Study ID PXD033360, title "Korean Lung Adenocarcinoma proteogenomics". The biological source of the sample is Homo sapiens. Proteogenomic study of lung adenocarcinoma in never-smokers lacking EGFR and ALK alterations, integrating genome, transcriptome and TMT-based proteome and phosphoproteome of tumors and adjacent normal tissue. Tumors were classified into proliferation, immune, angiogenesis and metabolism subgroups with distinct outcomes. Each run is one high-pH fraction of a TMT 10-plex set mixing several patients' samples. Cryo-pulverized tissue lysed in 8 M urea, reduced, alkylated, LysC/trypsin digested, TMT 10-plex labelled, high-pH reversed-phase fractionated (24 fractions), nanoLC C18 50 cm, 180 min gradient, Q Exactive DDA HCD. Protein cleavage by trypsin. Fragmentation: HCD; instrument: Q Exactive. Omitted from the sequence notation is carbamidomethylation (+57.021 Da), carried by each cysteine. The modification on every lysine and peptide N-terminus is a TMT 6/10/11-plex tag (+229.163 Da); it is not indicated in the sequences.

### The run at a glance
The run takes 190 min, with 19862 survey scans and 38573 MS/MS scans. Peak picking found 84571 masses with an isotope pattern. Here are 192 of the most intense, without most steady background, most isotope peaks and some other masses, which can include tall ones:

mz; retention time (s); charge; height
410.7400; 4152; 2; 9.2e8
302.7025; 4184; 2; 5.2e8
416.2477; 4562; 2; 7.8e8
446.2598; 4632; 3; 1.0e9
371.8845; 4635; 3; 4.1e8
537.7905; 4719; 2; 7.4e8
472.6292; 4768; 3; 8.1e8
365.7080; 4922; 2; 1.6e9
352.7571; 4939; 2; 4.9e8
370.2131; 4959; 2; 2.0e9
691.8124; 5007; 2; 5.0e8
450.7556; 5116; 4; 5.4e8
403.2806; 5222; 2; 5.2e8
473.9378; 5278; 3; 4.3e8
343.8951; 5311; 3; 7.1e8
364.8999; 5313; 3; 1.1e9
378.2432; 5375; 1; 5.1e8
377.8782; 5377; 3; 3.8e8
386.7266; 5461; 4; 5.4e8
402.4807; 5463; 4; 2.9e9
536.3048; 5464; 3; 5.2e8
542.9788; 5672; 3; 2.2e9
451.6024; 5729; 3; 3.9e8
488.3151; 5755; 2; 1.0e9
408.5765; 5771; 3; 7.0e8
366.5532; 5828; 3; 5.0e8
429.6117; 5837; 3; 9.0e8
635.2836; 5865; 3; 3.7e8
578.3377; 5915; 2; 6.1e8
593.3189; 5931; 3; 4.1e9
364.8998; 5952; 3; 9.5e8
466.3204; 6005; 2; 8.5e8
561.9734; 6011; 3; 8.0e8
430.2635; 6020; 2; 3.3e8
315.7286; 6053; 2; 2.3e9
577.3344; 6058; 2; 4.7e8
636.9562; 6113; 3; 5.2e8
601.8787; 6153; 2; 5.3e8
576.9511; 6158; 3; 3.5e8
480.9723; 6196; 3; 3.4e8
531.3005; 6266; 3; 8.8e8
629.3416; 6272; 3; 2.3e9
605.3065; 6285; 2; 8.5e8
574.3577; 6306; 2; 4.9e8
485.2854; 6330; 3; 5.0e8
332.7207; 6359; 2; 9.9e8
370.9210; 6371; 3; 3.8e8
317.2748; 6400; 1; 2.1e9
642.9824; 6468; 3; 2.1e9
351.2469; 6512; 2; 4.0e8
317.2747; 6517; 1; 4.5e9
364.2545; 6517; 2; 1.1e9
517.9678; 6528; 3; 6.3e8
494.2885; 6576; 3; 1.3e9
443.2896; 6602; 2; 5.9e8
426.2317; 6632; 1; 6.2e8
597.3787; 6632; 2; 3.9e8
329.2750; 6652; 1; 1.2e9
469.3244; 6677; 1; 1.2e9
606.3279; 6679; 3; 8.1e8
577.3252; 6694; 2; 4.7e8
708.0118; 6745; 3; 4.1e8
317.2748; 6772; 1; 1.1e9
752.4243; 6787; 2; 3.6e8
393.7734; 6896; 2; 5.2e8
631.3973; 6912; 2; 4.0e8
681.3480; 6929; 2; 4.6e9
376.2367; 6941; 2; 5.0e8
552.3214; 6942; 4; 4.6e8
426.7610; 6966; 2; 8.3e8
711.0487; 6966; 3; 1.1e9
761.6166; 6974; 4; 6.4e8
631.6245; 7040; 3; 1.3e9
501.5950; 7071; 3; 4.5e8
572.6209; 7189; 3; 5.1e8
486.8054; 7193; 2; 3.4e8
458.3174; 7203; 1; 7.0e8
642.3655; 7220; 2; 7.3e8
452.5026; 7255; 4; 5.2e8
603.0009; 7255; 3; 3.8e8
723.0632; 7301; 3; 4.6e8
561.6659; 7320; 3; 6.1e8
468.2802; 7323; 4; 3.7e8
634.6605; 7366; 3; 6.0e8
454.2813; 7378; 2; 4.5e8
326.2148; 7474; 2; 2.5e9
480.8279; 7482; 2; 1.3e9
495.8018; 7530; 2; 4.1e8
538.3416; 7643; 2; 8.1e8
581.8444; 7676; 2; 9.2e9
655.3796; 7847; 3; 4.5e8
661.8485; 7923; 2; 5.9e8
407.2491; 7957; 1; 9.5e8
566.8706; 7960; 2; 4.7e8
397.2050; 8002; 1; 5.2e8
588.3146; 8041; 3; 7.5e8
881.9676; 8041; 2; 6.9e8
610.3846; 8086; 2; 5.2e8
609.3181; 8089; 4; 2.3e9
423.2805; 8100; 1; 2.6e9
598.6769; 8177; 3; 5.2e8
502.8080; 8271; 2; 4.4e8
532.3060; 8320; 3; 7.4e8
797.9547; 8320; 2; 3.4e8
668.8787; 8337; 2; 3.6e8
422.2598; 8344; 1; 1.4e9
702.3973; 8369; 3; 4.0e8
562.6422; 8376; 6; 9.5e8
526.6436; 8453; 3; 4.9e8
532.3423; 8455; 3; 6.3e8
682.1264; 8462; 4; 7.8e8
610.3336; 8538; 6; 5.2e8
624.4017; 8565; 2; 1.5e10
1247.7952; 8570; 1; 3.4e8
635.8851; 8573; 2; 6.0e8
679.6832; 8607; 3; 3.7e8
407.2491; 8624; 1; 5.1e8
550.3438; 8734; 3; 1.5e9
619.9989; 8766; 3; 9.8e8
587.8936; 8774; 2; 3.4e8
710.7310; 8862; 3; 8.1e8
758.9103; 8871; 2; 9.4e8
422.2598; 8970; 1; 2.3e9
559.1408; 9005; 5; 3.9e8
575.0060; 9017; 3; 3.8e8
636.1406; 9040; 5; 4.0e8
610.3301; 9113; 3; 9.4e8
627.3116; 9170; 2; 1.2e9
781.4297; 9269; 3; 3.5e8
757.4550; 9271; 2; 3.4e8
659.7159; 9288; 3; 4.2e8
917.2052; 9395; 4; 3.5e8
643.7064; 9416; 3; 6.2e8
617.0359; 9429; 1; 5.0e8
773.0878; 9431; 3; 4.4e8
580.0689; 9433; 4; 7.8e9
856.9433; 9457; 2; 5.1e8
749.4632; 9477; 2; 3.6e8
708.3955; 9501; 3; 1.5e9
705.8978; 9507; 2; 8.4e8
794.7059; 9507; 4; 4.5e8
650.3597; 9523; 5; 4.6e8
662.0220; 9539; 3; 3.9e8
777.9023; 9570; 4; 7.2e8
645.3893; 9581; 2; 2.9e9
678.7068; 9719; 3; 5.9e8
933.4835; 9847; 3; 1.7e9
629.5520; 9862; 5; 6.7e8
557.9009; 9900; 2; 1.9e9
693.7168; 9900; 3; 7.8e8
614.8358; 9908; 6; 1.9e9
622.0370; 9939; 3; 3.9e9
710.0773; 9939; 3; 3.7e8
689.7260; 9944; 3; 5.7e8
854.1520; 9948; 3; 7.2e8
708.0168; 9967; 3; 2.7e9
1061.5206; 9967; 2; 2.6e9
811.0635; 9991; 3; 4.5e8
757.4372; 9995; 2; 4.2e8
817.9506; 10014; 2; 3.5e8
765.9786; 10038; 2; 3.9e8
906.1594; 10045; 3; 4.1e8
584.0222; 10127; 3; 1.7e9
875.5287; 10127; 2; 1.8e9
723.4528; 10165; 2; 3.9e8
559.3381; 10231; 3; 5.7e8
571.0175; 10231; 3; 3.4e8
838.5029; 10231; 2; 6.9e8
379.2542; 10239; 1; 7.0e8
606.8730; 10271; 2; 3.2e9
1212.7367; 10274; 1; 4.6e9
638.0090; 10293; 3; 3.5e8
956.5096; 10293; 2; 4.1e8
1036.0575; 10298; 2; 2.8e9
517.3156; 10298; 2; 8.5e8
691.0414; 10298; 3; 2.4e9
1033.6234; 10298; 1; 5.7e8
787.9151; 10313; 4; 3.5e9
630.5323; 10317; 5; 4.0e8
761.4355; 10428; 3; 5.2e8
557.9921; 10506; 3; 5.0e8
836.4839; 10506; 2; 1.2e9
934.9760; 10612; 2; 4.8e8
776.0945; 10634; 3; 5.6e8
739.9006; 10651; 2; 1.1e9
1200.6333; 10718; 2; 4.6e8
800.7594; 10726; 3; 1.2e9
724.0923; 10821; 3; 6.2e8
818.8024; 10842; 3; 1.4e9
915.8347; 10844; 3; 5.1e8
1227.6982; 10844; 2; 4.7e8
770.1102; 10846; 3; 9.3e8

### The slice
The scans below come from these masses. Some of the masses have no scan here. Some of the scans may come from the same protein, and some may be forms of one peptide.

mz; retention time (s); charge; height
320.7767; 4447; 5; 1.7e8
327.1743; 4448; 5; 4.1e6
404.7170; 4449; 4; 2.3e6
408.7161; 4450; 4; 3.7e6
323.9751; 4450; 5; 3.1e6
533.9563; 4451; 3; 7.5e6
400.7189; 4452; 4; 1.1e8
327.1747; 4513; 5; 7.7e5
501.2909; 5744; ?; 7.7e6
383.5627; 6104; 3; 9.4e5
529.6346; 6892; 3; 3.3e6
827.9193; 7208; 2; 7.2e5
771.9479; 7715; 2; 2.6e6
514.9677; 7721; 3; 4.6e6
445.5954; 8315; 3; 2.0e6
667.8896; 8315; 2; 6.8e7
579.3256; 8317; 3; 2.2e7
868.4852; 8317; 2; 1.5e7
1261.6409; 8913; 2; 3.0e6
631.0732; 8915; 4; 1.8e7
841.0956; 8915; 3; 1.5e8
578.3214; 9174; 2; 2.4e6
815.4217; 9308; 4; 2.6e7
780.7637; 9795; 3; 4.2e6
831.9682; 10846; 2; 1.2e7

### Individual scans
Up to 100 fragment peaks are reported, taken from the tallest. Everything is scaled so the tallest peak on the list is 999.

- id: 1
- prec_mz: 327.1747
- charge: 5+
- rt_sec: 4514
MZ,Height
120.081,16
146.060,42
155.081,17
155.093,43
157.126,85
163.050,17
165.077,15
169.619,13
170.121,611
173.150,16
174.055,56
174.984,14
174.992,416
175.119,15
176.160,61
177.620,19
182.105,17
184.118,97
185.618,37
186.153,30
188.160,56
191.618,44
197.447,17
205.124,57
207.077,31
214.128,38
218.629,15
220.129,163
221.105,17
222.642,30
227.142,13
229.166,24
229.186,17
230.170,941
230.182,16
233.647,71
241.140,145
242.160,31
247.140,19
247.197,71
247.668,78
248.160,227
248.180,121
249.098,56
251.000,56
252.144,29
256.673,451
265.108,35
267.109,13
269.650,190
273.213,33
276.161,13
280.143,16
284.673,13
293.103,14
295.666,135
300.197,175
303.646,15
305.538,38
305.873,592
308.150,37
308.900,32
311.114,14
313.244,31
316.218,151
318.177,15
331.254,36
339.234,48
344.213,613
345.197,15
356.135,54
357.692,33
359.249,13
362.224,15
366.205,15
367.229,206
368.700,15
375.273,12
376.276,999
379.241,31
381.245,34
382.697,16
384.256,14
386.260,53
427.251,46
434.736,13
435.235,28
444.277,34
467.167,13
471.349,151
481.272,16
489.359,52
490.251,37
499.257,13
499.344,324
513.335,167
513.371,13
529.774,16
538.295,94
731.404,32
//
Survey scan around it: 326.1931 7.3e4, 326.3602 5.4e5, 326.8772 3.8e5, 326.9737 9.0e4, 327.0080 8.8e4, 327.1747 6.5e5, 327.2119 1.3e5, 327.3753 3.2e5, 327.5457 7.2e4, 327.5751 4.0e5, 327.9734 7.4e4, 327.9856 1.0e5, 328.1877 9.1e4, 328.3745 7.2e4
Candidates: {"HNGPEHW[Dioxidation]HK": "strong, 90%"}
Source protein: Carbonic anhydrase 2 (CA2, P00918)
Explained peaks:
184.118,b1^2
230.170,intact tag
241.140,b2^2
269.650,b3^2
318.177,b4^2
339.234,a1
357.692,y3-NH3^2
359.249,y1-NH3
366.205,y3^2
367.229,b1
376.276,y1
382.697,b5^2
434.736,y4^2
481.272,b2
490.251,y5-H2O^2
499.257,y5^2
513.335,y2
538.295,b3
731.404,y3

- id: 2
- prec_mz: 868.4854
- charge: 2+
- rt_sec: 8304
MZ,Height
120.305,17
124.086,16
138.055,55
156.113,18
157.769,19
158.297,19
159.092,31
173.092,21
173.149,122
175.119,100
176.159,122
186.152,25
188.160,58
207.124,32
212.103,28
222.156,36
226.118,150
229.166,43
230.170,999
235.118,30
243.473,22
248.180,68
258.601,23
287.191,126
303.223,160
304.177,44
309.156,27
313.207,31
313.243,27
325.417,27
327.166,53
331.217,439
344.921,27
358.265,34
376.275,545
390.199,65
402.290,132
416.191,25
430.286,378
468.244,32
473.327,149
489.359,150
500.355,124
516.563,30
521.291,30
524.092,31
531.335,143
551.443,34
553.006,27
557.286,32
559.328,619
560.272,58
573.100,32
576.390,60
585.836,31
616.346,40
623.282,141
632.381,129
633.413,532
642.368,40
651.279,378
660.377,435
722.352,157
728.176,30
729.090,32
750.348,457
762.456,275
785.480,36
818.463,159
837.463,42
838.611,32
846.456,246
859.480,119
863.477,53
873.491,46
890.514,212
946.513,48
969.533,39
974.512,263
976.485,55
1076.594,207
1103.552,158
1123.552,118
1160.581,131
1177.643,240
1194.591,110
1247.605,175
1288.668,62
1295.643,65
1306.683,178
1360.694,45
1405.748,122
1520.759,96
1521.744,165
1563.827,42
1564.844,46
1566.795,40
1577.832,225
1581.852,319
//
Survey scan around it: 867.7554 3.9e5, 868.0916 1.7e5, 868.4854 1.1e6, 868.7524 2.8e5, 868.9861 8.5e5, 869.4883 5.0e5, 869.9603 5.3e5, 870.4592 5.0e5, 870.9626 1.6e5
Candidates: {"TVETWQEGSLK": "very strong, 99%"}
Source protein: Glutathione S-transferase P (GSTP1, P09211)
Explained peaks:
159.092,imm. W
230.170,intact tag
303.223,a1
331.217,b1
358.265,y1-H2O
376.275,y1
402.290,a2
416.191,int. TWQ
430.286,b2
489.359,y2
531.335,a3
559.328,b3
576.390,y3
632.381,a4
633.413,y4
642.368,b4-H2O
660.377,b4
762.456,y5
818.463,a5
846.456,b5
859.480,precursor-H2O^2
873.491,y6-NH3
890.514,y6
946.513,a6
974.512,b6
1076.594,y7
1103.552,b7
1160.581,b8
1177.643,y8
1247.605,b9
1288.668,y9-H2O
1306.683,y9
1360.694,b10
1405.748,y10

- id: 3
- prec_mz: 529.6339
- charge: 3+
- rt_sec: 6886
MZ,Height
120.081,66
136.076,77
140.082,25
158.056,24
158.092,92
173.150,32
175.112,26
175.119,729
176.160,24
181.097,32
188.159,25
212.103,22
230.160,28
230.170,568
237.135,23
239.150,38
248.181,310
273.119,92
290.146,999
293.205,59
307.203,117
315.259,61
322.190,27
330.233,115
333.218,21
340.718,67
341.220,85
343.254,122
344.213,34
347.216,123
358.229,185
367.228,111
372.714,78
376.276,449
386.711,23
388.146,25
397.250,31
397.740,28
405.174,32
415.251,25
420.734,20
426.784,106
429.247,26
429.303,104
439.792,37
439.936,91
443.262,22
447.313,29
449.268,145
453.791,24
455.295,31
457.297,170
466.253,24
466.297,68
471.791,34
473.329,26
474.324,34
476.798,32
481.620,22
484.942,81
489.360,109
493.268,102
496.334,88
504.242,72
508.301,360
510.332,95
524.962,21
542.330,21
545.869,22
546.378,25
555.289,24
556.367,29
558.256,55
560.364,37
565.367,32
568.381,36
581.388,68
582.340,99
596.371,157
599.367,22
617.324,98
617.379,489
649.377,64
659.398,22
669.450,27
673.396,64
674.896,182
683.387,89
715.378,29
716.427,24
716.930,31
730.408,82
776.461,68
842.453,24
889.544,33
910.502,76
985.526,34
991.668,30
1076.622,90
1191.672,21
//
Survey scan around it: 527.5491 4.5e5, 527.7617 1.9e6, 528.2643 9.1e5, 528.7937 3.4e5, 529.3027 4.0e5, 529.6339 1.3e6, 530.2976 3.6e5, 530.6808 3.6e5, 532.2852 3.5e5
Candidates: {"QVRPM[Oxidation]LLVDDR": "very strong, 99%"}
Source protein: Haloacid dehalogenase-like hydrolase domain-containing protein 2 (HDHD2, Q9H0R4)
Explained peaks:
158.092,y1-NH3
175.119,y1
230.170,intact tag
273.119,y2-NH3
290.146,y2
307.203,b3^2
330.233,a1
347.216,b4-NH3^2
358.229,b1
388.146,y3-NH3
405.174,y3
420.734,b5-NH3^2
429.247,b5^2
429.303,a2
457.297,b2
504.242,y4
508.301,precursor-CH4SO^3
542.330,b7^2
596.371,b3-NH3
617.324,y5
649.377,b9^2
730.408,y6
910.502,y8-CH4SO

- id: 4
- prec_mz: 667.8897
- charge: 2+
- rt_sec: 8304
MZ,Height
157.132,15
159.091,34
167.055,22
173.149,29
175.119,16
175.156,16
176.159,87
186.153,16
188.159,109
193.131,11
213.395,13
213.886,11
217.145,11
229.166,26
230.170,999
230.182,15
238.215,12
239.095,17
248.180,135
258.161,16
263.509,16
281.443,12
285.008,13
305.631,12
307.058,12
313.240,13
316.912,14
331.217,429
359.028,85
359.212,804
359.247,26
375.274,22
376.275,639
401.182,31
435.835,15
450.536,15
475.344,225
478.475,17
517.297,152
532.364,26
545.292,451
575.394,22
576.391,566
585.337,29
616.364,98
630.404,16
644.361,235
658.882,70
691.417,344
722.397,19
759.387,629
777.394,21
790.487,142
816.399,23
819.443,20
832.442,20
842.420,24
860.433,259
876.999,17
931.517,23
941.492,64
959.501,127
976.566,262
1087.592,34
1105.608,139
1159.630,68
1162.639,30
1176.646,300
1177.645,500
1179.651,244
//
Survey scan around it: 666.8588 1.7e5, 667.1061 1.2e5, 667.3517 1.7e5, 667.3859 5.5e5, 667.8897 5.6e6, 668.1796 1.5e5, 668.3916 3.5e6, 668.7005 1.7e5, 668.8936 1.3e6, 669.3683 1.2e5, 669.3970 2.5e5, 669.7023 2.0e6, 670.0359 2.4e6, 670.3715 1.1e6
Candidates: {"EWVDTVK": "very strong, 99%"}
Source protein: Small ribosomal subunit protein eS19 (RPS19, P39019)
Explained peaks:
159.091,imm. W
230.170,intact tag
331.217,a1
359.212,b1
359.247,y1-NH3
376.275,y1
401.182,int. WVD
475.344,y2
517.297,a2
545.292,b2
576.391,y3
616.364,a3
644.361,b3
658.882,precursor-H2O^2
691.417,y4
759.387,b4
790.487,y5
832.442,a5
842.420,b5-H2O
860.433,b5
941.492,b6-H2O
959.501,b6
976.566,y6

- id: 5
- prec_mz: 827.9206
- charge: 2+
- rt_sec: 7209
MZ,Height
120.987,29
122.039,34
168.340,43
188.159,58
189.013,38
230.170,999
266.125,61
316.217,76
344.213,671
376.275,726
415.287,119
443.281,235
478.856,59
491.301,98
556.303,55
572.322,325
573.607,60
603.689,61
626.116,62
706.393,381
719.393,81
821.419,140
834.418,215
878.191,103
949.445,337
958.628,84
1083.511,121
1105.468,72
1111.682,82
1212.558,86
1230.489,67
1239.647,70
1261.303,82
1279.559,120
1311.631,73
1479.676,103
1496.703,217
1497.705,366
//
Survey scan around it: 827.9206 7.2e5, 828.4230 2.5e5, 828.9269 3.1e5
Candidates: {"NVEFDDSQDK": "very strong, 99%"}
Source protein: Carbonic anhydrase 2 (CA2, P00918)
Explained peaks:
230.170,intact tag
316.217,a1
344.213,b1
376.275,y1
415.287,a2
443.281,b2
491.301,y2
572.322,b3
706.393,y4
719.393,b4
821.419,y5
834.418,b5
949.445,b6
1083.511,y7
1212.558,y8
1279.559,b9
1311.631,y9

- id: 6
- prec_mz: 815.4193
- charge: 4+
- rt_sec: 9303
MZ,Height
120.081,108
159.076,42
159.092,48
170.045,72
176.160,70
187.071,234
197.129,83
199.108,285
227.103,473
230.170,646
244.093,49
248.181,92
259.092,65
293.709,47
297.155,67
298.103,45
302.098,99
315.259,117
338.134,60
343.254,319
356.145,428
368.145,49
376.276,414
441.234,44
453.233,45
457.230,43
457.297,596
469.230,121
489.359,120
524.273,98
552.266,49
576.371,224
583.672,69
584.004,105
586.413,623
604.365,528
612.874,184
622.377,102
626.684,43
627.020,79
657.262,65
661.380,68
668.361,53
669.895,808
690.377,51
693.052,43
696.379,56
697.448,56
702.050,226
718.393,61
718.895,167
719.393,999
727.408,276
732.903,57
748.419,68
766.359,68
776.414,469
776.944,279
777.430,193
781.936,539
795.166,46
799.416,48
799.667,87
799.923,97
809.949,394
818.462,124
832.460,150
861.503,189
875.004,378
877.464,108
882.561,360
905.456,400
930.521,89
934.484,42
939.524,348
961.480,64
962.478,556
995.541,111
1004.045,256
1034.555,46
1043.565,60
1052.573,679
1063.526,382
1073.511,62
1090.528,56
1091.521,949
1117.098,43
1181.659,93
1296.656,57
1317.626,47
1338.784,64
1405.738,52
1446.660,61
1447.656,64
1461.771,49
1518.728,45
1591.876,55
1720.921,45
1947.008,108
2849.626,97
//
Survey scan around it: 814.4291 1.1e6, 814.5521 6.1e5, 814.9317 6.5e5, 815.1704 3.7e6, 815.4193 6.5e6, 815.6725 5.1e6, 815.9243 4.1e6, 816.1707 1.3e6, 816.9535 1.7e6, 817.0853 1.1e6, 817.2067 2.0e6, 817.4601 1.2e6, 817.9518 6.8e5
Candidates: {"LNFN[Deamidated]GEGEPEELM[Oxidation]VDNWRPAQPLK": "very strong, 98%"}
Source protein: Carbonic anhydrase 2 (CA2, P00918)
Explained peaks:
120.081,imm. F
159.076,int. GE-CO
159.092,imm. W
187.071,int. GE
199.108,int. EP-CO
227.103,int. EP
230.170,intact tag
244.093,int. GEG
259.092,int. EE
293.709,y3^2
297.155,int. PAQ
302.098,int. N[Deamidated]GE
315.259,a1
338.134,int. EPE-H2O
343.254,b1
356.145,int. EPE
376.276,y1
457.230,int. NWR
457.297,b2
469.230,int. PEEL
489.359,y2
576.371,a3
586.413,y3
604.365,b3
612.874,y8^2
661.380,y9-NH3^2
669.895,y9^2
697.448,y4-NH3
718.895,y10-NH3^2
719.393,b4
727.408,y10^2
748.419,a5
776.414,b5
776.944,y11^2
799.416,precursor-CH4SO^4
799.667,precursor-CH4SO^4 M+1
799.923,precursor-CH4SO^4 M+2
877.464,a6
882.561,y6
905.456,b6
934.484,a7
962.478,b7
1063.526,a8
1073.511,b8-H2O
1091.521,b8
1317.626,b10
1338.784,y9
1446.660,b11
1447.656,b11 M+1

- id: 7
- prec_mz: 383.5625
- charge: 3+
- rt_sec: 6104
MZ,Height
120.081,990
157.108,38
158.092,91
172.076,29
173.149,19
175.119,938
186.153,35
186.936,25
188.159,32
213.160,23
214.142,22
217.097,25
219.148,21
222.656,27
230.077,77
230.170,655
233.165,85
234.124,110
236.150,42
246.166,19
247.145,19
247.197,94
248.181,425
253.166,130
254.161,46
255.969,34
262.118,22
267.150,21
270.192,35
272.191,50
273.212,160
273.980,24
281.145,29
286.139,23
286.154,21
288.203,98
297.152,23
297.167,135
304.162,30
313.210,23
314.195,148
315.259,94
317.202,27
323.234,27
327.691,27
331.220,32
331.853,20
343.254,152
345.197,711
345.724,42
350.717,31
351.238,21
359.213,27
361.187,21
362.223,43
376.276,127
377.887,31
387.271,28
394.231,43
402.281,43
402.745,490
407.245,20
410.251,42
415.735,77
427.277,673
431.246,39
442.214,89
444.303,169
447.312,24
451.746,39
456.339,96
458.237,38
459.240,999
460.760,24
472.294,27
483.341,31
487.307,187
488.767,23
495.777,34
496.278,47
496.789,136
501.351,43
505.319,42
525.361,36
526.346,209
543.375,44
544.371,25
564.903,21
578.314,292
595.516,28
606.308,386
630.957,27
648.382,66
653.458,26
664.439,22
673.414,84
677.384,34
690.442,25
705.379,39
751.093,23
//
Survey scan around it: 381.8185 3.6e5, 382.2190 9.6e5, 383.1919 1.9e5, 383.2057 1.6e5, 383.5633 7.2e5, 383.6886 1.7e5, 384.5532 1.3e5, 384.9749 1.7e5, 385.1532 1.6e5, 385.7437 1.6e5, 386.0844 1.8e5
Candidates: {"N[Deamidated]NFVIRR": "very strong, 99%"}
Source protein: EGF-containing fibulin-like extracellular matrix protein 1 (EFEMP1, Q12805)
Explained peaks:
120.081,imm. F
157.108,y1-H2O
158.092,y1-NH3
175.119,y1
213.160,int. VI
214.142,y3-NH3^2
219.148,int. FV-CO
222.656,y3^2
230.170,intact tag
234.124,int. NF-CO
247.145,int. FV
262.118,int. NF
270.192,int. IR
272.191,y4^2
313.210,y2-H2O
314.195,y2-NH3
317.202,a1
331.220,y2
345.197,b1
345.724,y5^2
361.187,int. NFV
377.887,precursor-NH3^3
394.231,y6-NH3^2
402.745,y6^2
427.277,y3-NH3
431.246,a2
442.214,b2-NH3
444.303,y3
459.240,b2
525.361,y4-H2O
526.346,y4-NH3
543.375,y4
578.314,a3
606.308,b3
673.414,y5-NH3
677.384,a4
690.442,y5
705.379,b4

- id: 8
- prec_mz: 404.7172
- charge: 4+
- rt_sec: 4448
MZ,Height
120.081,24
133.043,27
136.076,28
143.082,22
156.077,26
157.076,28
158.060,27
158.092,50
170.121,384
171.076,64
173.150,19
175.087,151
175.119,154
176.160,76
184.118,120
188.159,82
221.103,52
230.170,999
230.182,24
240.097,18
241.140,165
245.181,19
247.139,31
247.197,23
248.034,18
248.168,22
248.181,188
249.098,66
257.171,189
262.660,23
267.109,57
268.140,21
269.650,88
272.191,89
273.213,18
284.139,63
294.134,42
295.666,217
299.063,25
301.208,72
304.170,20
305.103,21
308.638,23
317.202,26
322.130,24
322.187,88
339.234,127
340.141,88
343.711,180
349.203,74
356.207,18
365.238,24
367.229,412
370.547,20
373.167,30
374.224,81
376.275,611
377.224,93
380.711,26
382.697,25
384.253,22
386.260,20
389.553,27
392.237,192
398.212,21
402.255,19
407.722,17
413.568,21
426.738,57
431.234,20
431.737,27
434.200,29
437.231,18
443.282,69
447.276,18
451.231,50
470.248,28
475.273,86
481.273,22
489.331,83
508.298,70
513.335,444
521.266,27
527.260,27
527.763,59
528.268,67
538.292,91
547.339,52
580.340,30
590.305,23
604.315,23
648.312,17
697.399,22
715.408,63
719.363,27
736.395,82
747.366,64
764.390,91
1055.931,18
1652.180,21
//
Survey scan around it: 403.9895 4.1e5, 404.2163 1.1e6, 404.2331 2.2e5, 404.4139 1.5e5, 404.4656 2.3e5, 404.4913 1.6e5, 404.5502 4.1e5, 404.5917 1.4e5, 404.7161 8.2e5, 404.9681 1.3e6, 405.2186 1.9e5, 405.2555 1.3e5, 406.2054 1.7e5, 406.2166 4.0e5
Relative to scan 1, this peptide measures about 16.00 Da lighter. Shared peaks include scan 1's b1^2, b2, b2^2, b3, b3^2, b5^2, y1 and y2. Moved by the same mass, divided by the ion's charge: scan 1's y3 to 715.408, y4^2 to 426.738.
Candidates: {"HNGPEHW[Oxidation]HK": "strong, 90%"}
Source protein: Carbonic anhydrase 2 (CA2, P00918)
Explained peaks:
184.118,b1^2
230.170,intact tag
241.140,b2^2
257.171,y2^2
269.650,b3^2
339.234,a1
367.229,b1
376.275,y1
382.697,b5^2
426.738,y4^2
451.231,b6^2
481.273,b2
513.335,y2
521.266,b3-NH3
538.292,b3
697.399,y3-H2O
715.408,y3
736.395,a5
747.366,b5-NH3
764.390,b5

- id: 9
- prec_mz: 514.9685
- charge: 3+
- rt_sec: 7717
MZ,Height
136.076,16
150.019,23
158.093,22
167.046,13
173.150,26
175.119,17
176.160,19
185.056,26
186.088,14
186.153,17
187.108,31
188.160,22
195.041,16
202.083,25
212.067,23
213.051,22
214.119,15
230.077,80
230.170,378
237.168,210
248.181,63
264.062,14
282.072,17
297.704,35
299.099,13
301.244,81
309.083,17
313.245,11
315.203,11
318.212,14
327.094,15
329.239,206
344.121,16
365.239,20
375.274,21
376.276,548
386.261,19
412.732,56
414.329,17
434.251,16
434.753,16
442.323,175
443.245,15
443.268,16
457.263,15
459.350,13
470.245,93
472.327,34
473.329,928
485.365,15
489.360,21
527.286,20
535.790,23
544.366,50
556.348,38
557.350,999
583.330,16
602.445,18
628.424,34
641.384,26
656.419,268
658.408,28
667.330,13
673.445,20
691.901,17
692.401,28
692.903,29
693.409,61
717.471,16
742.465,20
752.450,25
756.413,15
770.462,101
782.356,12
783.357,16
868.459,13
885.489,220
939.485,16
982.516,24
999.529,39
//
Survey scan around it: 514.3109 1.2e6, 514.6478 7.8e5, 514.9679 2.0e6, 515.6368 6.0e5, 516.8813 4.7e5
Candidates: {"VLDVNDNAPK": "very strong, 99%"}
Source protein: Cadherin-11 (CDH11, P55287)
Explained peaks:
158.093,int. NA-CO
186.088,int. NA
202.083,int. ND-CO
214.119,int. VN
230.077,int. ND
230.170,intact tag
237.168,y2^2
301.244,a1
329.239,b1
344.121,int. NDN
376.276,y1
414.329,a2
442.323,b2
473.329,y2
544.366,y3
557.350,b3
628.424,a4
641.384,y4-NH3
656.419,b4
658.408,y4
742.465,a5
752.450,b5-H2O
756.413,y5-NH3
770.462,b5
868.459,b6-NH3
885.489,b6
999.529,b7

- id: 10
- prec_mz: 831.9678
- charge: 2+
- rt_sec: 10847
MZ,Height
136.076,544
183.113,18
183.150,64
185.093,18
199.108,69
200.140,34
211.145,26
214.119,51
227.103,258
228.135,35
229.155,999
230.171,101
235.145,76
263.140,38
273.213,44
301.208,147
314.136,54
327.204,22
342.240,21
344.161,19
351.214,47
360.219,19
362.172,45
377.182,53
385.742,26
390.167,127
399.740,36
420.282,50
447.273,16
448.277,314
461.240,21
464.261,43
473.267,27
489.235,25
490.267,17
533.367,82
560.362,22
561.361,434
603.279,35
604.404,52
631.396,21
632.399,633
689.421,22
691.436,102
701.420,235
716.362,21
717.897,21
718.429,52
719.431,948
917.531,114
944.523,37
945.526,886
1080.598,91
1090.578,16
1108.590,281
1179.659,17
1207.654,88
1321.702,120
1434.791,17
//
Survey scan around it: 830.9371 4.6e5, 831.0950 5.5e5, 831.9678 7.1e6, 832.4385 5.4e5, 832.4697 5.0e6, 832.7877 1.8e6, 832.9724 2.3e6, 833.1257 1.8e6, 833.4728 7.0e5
Candidates: {"AFLASPEYVNLPI": "very strong, 99%"}
Source protein: Glutathione S-transferase P (GSTP1, P09211)
Explained peaks:
136.076,imm. Y
185.093,int. SP
199.108,int. PE-CO
200.140,int. NL-CO
211.145,y2-H2O
214.119,int. VN
227.103,int. PE
228.135,int. NL
229.155,y2
230.171,intact tag
235.145,int. YV-CO
263.140,int. YV
273.213,a1
301.208,b1
314.136,int. SPE
327.204,int. VNL
342.240,y3
377.182,int. YVN
390.167,int. PEY
420.282,a2
448.277,b2
489.235,int. PEYV
490.267,int. YVNL
533.367,a3
561.361,b3
603.279,int. PEYVN
604.404,a4
632.399,b4
691.436,a5
701.420,b5-H2O
716.362,int. PEYVNL
719.431,b5
917.531,a7
945.526,b7
1080.598,a8
1090.578,b8-H2O
1108.590,b8
1179.659,a9
1207.654,b9
1321.702,b10
1434.791,b11

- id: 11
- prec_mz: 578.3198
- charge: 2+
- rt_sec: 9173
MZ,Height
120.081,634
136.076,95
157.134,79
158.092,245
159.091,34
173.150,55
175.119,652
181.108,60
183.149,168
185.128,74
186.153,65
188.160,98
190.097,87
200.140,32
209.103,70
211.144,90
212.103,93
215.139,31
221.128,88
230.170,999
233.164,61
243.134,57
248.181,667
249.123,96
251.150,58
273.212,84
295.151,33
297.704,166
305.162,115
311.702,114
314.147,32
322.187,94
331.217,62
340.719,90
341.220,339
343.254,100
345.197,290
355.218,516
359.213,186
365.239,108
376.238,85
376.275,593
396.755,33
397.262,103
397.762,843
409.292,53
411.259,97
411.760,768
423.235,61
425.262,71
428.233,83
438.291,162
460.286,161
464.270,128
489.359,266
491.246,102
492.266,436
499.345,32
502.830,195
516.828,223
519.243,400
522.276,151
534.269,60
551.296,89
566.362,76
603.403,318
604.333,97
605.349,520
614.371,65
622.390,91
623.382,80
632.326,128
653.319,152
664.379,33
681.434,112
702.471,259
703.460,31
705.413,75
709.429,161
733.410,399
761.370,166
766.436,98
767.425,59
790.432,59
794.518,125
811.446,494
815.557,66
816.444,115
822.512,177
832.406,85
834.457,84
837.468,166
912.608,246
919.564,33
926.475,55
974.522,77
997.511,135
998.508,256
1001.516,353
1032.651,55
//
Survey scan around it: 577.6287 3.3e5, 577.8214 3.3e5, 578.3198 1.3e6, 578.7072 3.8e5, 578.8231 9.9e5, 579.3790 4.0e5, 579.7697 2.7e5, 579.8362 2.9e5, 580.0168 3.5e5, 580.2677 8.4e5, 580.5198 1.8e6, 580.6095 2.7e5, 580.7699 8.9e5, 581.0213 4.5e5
Candidates: {"DFLQTFR": "very strong, 99%"}
Source protein: Mitochondrial ribosome-associated GTPase 1 (MTG1, Q9BT17)
Explained peaks:
120.081,imm. F
158.092,y1-NH3
175.119,y1
230.170,intact tag
305.162,y2-NH3
322.187,y2
345.197,b1
423.235,y3
464.270,a2
492.266,b2
534.269,y4-NH3
551.296,y4
605.349,b3
664.379,y5
705.413,a4
733.410,b4
811.446,y6
816.444,b5-H2O
834.457,b5

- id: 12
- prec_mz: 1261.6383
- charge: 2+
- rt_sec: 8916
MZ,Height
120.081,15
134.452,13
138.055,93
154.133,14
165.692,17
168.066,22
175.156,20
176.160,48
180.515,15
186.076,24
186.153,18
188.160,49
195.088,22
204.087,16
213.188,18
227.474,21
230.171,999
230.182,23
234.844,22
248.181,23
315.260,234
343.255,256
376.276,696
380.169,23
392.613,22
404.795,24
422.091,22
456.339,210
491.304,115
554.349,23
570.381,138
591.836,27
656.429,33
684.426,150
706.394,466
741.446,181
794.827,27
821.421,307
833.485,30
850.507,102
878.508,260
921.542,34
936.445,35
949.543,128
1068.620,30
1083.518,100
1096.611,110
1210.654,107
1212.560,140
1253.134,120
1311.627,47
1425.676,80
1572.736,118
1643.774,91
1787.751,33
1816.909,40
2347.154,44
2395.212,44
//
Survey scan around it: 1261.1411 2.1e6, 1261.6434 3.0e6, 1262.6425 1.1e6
Candidates: {"ILNNGHAFNVEFDDSQDK via the M+1 peak": "very strong, 99%"}
Source protein: Carbonic anhydrase 2 (CA2, P00918)
Explained peaks:
120.081,imm. F
195.088,int. GH
230.171,intact tag
315.260,a1
343.255,b1
376.276,y1
380.169,int. NGHA
456.339,b2
491.304,y2
570.381,b3
656.429,a4
684.426,b4
706.394,y4
741.446,b5
821.421,y5
850.507,a6
878.508,b6
921.542,a7
936.445,y6
949.543,b7
1068.620,a8
1083.518,y7
1096.611,b8
1210.654,b9
1212.560,y8
1311.627,y9
1425.676,y10
1572.736,y11
1643.774,y12

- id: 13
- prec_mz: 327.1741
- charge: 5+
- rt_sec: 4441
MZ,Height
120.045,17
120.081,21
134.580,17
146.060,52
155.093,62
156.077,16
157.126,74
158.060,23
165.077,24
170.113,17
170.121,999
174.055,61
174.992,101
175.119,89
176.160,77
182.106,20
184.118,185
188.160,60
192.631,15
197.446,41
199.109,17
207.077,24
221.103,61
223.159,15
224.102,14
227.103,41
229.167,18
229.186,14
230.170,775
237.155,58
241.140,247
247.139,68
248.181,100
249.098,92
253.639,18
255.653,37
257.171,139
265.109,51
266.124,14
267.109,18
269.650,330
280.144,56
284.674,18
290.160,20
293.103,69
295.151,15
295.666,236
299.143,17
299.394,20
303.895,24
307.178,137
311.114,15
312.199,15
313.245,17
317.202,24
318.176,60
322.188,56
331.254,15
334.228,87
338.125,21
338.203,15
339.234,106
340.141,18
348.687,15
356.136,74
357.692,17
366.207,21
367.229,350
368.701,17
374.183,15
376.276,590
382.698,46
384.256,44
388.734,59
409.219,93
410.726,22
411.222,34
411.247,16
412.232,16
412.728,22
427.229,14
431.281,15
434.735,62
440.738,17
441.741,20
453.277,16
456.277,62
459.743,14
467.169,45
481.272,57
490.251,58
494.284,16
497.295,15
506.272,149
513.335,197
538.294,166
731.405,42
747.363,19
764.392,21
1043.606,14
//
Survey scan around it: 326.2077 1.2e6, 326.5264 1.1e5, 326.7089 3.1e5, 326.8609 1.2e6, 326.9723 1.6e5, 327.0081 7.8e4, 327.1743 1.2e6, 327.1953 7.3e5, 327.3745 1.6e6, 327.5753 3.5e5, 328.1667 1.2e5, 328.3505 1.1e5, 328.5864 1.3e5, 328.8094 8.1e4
The same precursor as scan 1. Shared peaks include that scan's b3^2, b4^2, b5^2, y1, y2, y3, y3^2 and y4^2.
Candidates: {"HNGPEHW[Dioxidation]HK": "strong, 90%"}
Source protein: Carbonic anhydrase 2 (CA2, P00918)
Explained peaks:
184.118,b1^2
230.170,intact tag
241.140,b2^2
257.171,y2^2
269.650,b3^2
290.160,y4^3
318.176,b4^2
339.234,a1
357.692,y3-NH3^2
366.207,y3^2
367.229,b1
374.183,b5-NH3^2
376.276,y1
382.698,b5^2
434.735,y4^2
453.277,a2
481.272,b2
490.251,y5-H2O^2
513.335,y2
538.294,b3
731.405,y3
747.363,b5-NH3
764.392,b5

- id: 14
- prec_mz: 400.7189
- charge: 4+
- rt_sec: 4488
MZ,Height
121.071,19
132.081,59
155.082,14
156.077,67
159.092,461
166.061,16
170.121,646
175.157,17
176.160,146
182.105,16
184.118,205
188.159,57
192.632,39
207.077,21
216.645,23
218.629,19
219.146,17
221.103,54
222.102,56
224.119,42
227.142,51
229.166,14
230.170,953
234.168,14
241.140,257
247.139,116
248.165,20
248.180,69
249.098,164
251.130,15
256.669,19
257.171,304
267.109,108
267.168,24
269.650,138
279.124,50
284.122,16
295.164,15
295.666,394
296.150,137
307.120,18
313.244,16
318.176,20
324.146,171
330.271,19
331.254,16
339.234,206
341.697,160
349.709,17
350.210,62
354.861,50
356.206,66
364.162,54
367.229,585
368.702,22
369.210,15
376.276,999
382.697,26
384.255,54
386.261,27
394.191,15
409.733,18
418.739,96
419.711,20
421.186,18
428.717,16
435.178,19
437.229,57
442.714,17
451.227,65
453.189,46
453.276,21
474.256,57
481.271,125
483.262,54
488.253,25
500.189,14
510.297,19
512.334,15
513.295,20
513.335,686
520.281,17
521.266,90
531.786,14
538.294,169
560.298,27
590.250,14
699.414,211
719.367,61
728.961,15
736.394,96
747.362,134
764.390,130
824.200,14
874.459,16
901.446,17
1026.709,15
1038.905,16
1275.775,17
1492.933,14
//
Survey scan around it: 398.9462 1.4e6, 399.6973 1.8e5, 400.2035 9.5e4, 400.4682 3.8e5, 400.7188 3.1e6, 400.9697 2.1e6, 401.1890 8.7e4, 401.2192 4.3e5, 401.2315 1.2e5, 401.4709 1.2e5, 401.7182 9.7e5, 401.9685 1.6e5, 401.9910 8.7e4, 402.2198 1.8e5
Relative to scan 8, the neutral mass is about 15.99 Da lighter. Shared peaks include that scan's b3, b3^2, b5, b5^2, b6^2, y1, y2 and y2^2. Moved by the same mass, divided by the ion's charge: scan 8's y3 to 699.414, y4^2 to 418.739.
Candidates: {"HNGPEHWHK": "very strong, 99%"}
Source protein: Carbonic anhydrase 2 (CA2, P00918)
Explained peaks:
155.082,int. GP
159.092,imm. W
184.118,b1^2
230.170,intact tag
241.140,b2^2
249.098,int. EH-H2O
257.171,y2^2
267.109,int. EH
269.650,b3^2
284.122,int. GPE
296.150,int. HW-CO
318.176,b4^2
324.146,int. HW
339.234,a1
341.697,y3-NH3^2
350.210,y3^2
354.861,y6^3
364.162,int. PEH
367.229,b1
376.276,y1
382.697,b5^2
418.739,y4^2
421.186,int. GPEH
435.178,int. EHW-H2O
442.714,b6-NH3^2
451.227,b6^2
453.189,int. EHW
453.276,a2
474.256,y5-H2O^2
481.271,b2
483.262,y5^2
510.297,a3
513.335,y2
520.281,b3-H2O
521.266,b3-NH3
531.786,y6^2
538.294,b3
560.298,y7^2
590.250,int. EHWH
699.414,y3
736.394,a5
747.362,b5-NH3
764.390,b5
901.446,b6

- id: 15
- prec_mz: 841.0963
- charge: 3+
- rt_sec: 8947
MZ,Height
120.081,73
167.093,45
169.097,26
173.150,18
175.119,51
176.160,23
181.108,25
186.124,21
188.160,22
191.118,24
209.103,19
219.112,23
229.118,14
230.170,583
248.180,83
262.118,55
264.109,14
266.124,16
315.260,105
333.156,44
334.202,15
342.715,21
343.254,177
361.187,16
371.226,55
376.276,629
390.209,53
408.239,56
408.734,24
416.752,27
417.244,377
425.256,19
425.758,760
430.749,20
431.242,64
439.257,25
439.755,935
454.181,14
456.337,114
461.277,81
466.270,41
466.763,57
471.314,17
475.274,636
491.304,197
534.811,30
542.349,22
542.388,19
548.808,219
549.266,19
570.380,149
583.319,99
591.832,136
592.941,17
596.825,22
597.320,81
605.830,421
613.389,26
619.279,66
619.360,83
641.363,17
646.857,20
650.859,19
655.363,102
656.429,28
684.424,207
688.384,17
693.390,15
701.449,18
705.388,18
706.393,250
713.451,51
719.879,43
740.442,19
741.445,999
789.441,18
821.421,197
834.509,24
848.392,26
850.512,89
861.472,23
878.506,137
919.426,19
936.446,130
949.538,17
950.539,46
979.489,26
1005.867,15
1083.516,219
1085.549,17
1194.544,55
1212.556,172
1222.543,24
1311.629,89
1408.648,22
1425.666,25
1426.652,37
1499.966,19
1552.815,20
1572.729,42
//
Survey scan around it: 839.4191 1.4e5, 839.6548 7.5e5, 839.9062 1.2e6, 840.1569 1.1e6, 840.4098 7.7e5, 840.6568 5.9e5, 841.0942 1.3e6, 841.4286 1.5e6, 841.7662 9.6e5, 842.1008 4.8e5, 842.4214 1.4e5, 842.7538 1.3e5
Against scan 5, this peptide measures about 866.44 Da heavier. Recurring here: scan 5's y1, y2, y4, y5, y7, y8 and y9.
Candidates: {"ILNNGHAFNVEFDDSQDK": "very strong, 99%"}
Source protein: Carbonic anhydrase 2 (CA2, P00918)
Explained peaks:
120.081,imm. F
181.108,int. HA-CO
191.118,int. AF-CO
209.103,int. HA
219.112,int. AF
229.118,int. VE
230.170,intact tag
262.118,int. FN
266.124,int. GHA
315.260,a1
333.156,int. AFN
343.254,b1
361.187,int. FNV
376.276,y1
430.749,b6-H2O^2
431.242,b6-NH3^2
439.755,b6^2
456.337,b2
466.270,b7-H2O^2
466.763,b7-NH3^2
475.274,b7^2
491.304,y2
542.388,a3
548.808,b8^2
570.380,b3
596.825,b9-H2O^2
597.320,b9-NH3^2
605.830,b9^2
619.360,y3
646.857,b10-NH3^2
655.363,b10^2
656.429,a4
684.424,b4
688.384,y4-H2O
706.393,y4
713.451,a5
719.879,b11^2
741.445,b5
821.421,y5
850.512,a6
861.472,b6-NH3
878.506,b6
919.426,y14^2
936.446,y6
949.538,b7
1083.516,y7
1194.544,y8-H2O
1212.556,y8
1311.629,y9
1408.648,y10-NH3
1425.666,y10
1572.729,y11

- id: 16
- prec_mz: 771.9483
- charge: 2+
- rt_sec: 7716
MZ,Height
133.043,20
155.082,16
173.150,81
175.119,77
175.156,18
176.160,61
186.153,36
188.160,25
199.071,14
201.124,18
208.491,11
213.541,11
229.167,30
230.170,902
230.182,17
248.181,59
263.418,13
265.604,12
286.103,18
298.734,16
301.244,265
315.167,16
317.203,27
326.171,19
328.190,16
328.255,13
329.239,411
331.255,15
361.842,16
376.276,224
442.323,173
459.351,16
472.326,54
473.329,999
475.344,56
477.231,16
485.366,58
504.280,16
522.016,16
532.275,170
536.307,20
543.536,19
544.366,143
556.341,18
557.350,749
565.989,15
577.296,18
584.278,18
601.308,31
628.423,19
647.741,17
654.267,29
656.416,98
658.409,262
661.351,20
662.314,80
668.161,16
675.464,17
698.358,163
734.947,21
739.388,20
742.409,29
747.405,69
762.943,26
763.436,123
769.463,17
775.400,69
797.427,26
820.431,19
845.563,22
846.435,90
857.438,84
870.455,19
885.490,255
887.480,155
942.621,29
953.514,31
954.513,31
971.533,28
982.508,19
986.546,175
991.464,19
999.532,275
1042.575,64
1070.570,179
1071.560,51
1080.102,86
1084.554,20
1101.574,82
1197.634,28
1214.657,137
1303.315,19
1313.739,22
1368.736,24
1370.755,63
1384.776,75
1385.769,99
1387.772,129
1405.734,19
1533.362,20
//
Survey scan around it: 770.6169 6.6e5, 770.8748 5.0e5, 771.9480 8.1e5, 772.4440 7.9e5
Same neutral mass as scan 9, at another charge and at about the same time. Recurring here: scan 9's b3, b4, b6, b7, y1, y2, y3 and y4.
Candidates: {"VLDVNDNAPK": "very strong, 99%"}
Source protein: Cadherin-11 (CDH11, P55287)
Explained peaks:
230.170,intact tag
301.244,a1
329.239,b1
376.276,y1
442.323,b2
473.329,y2
544.366,y3
557.350,b3
628.423,a4
656.416,b4
658.409,y4
762.943,precursor-H2O^2
763.436,precursor-NH3^2
870.455,y6-NH3
885.490,b6
887.480,y6
971.533,a7
982.508,b7-NH3
986.546,y7
999.532,b7
1042.575,a8
1070.570,b8
1084.554,y8-NH3
1101.574,y8
1197.634,y9-NH3
1214.657,y9

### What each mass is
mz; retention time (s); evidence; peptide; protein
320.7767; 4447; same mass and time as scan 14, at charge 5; HNGPEHWHK; CA2
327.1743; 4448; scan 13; HNGPEHW[Dioxidation]HK; CA2
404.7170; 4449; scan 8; HNGPEHW[Oxidation]HK; CA2
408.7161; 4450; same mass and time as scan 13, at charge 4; HNGPEHW[Dioxidation]HK; CA2
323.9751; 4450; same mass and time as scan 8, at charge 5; HNGPEHW[Oxidation]HK; CA2
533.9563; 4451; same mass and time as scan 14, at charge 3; HNGPEHWHK; CA2
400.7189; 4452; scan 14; HNGPEHWHK; CA2
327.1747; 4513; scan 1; HNGPEHW[Dioxidation]HK; CA2
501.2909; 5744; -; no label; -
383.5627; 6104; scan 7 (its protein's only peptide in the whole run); N[Deamidated]NFVIRR; EFEMP1 (rests on one peptide)
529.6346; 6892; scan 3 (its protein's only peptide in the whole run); QVRPM[Oxidation]LLVDDR; HDHD2 (rests on one peptide)
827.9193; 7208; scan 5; NVEFDDSQDK; CA2
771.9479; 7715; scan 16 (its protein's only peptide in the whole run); VLDVNDNAPK; CDH11 (rests on one peptide)
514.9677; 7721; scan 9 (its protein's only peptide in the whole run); VLDVNDNAPK; CDH11 (rests on one peptide)
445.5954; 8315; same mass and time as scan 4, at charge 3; EWVDTVK; RPS19
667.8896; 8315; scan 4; EWVDTVK; RPS19
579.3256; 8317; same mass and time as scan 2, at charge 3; TVETWQEGSLK; GSTP1
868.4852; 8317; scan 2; TVETWQEGSLK; GSTP1
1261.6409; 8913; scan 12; ILNNGHAFNVEFDDSQDK via the M+1 peak; CA2
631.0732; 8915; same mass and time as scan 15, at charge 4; ILNNGHAFNVEFDDSQDK; CA2
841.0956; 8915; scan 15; ILNNGHAFNVEFDDSQDK; CA2
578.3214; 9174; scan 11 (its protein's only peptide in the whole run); DFLQTFR; MTG1 (rests on one peptide)
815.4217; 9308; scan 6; LNFN[Deamidated]GEGEPEELM[Oxidation]VDNWRPAQPLK; CA2
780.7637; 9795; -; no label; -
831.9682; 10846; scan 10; AFLASPEYVNLPI; GSTP1

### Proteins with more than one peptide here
- Scans 1, 5, 6, 8, 12, 13, 14 and 15: 4 peptides of Carbonic anhydrase 2 (CA2, P00918). These scans cover residues 10-18, 59-76 and 228-251 of its 260 residues.
- Scans 2 and 10: 2 peptides of Glutathione S-transferase P (GSTP1, P09211). These scans cover residues 35-45 and 192-204 of its 210 residues.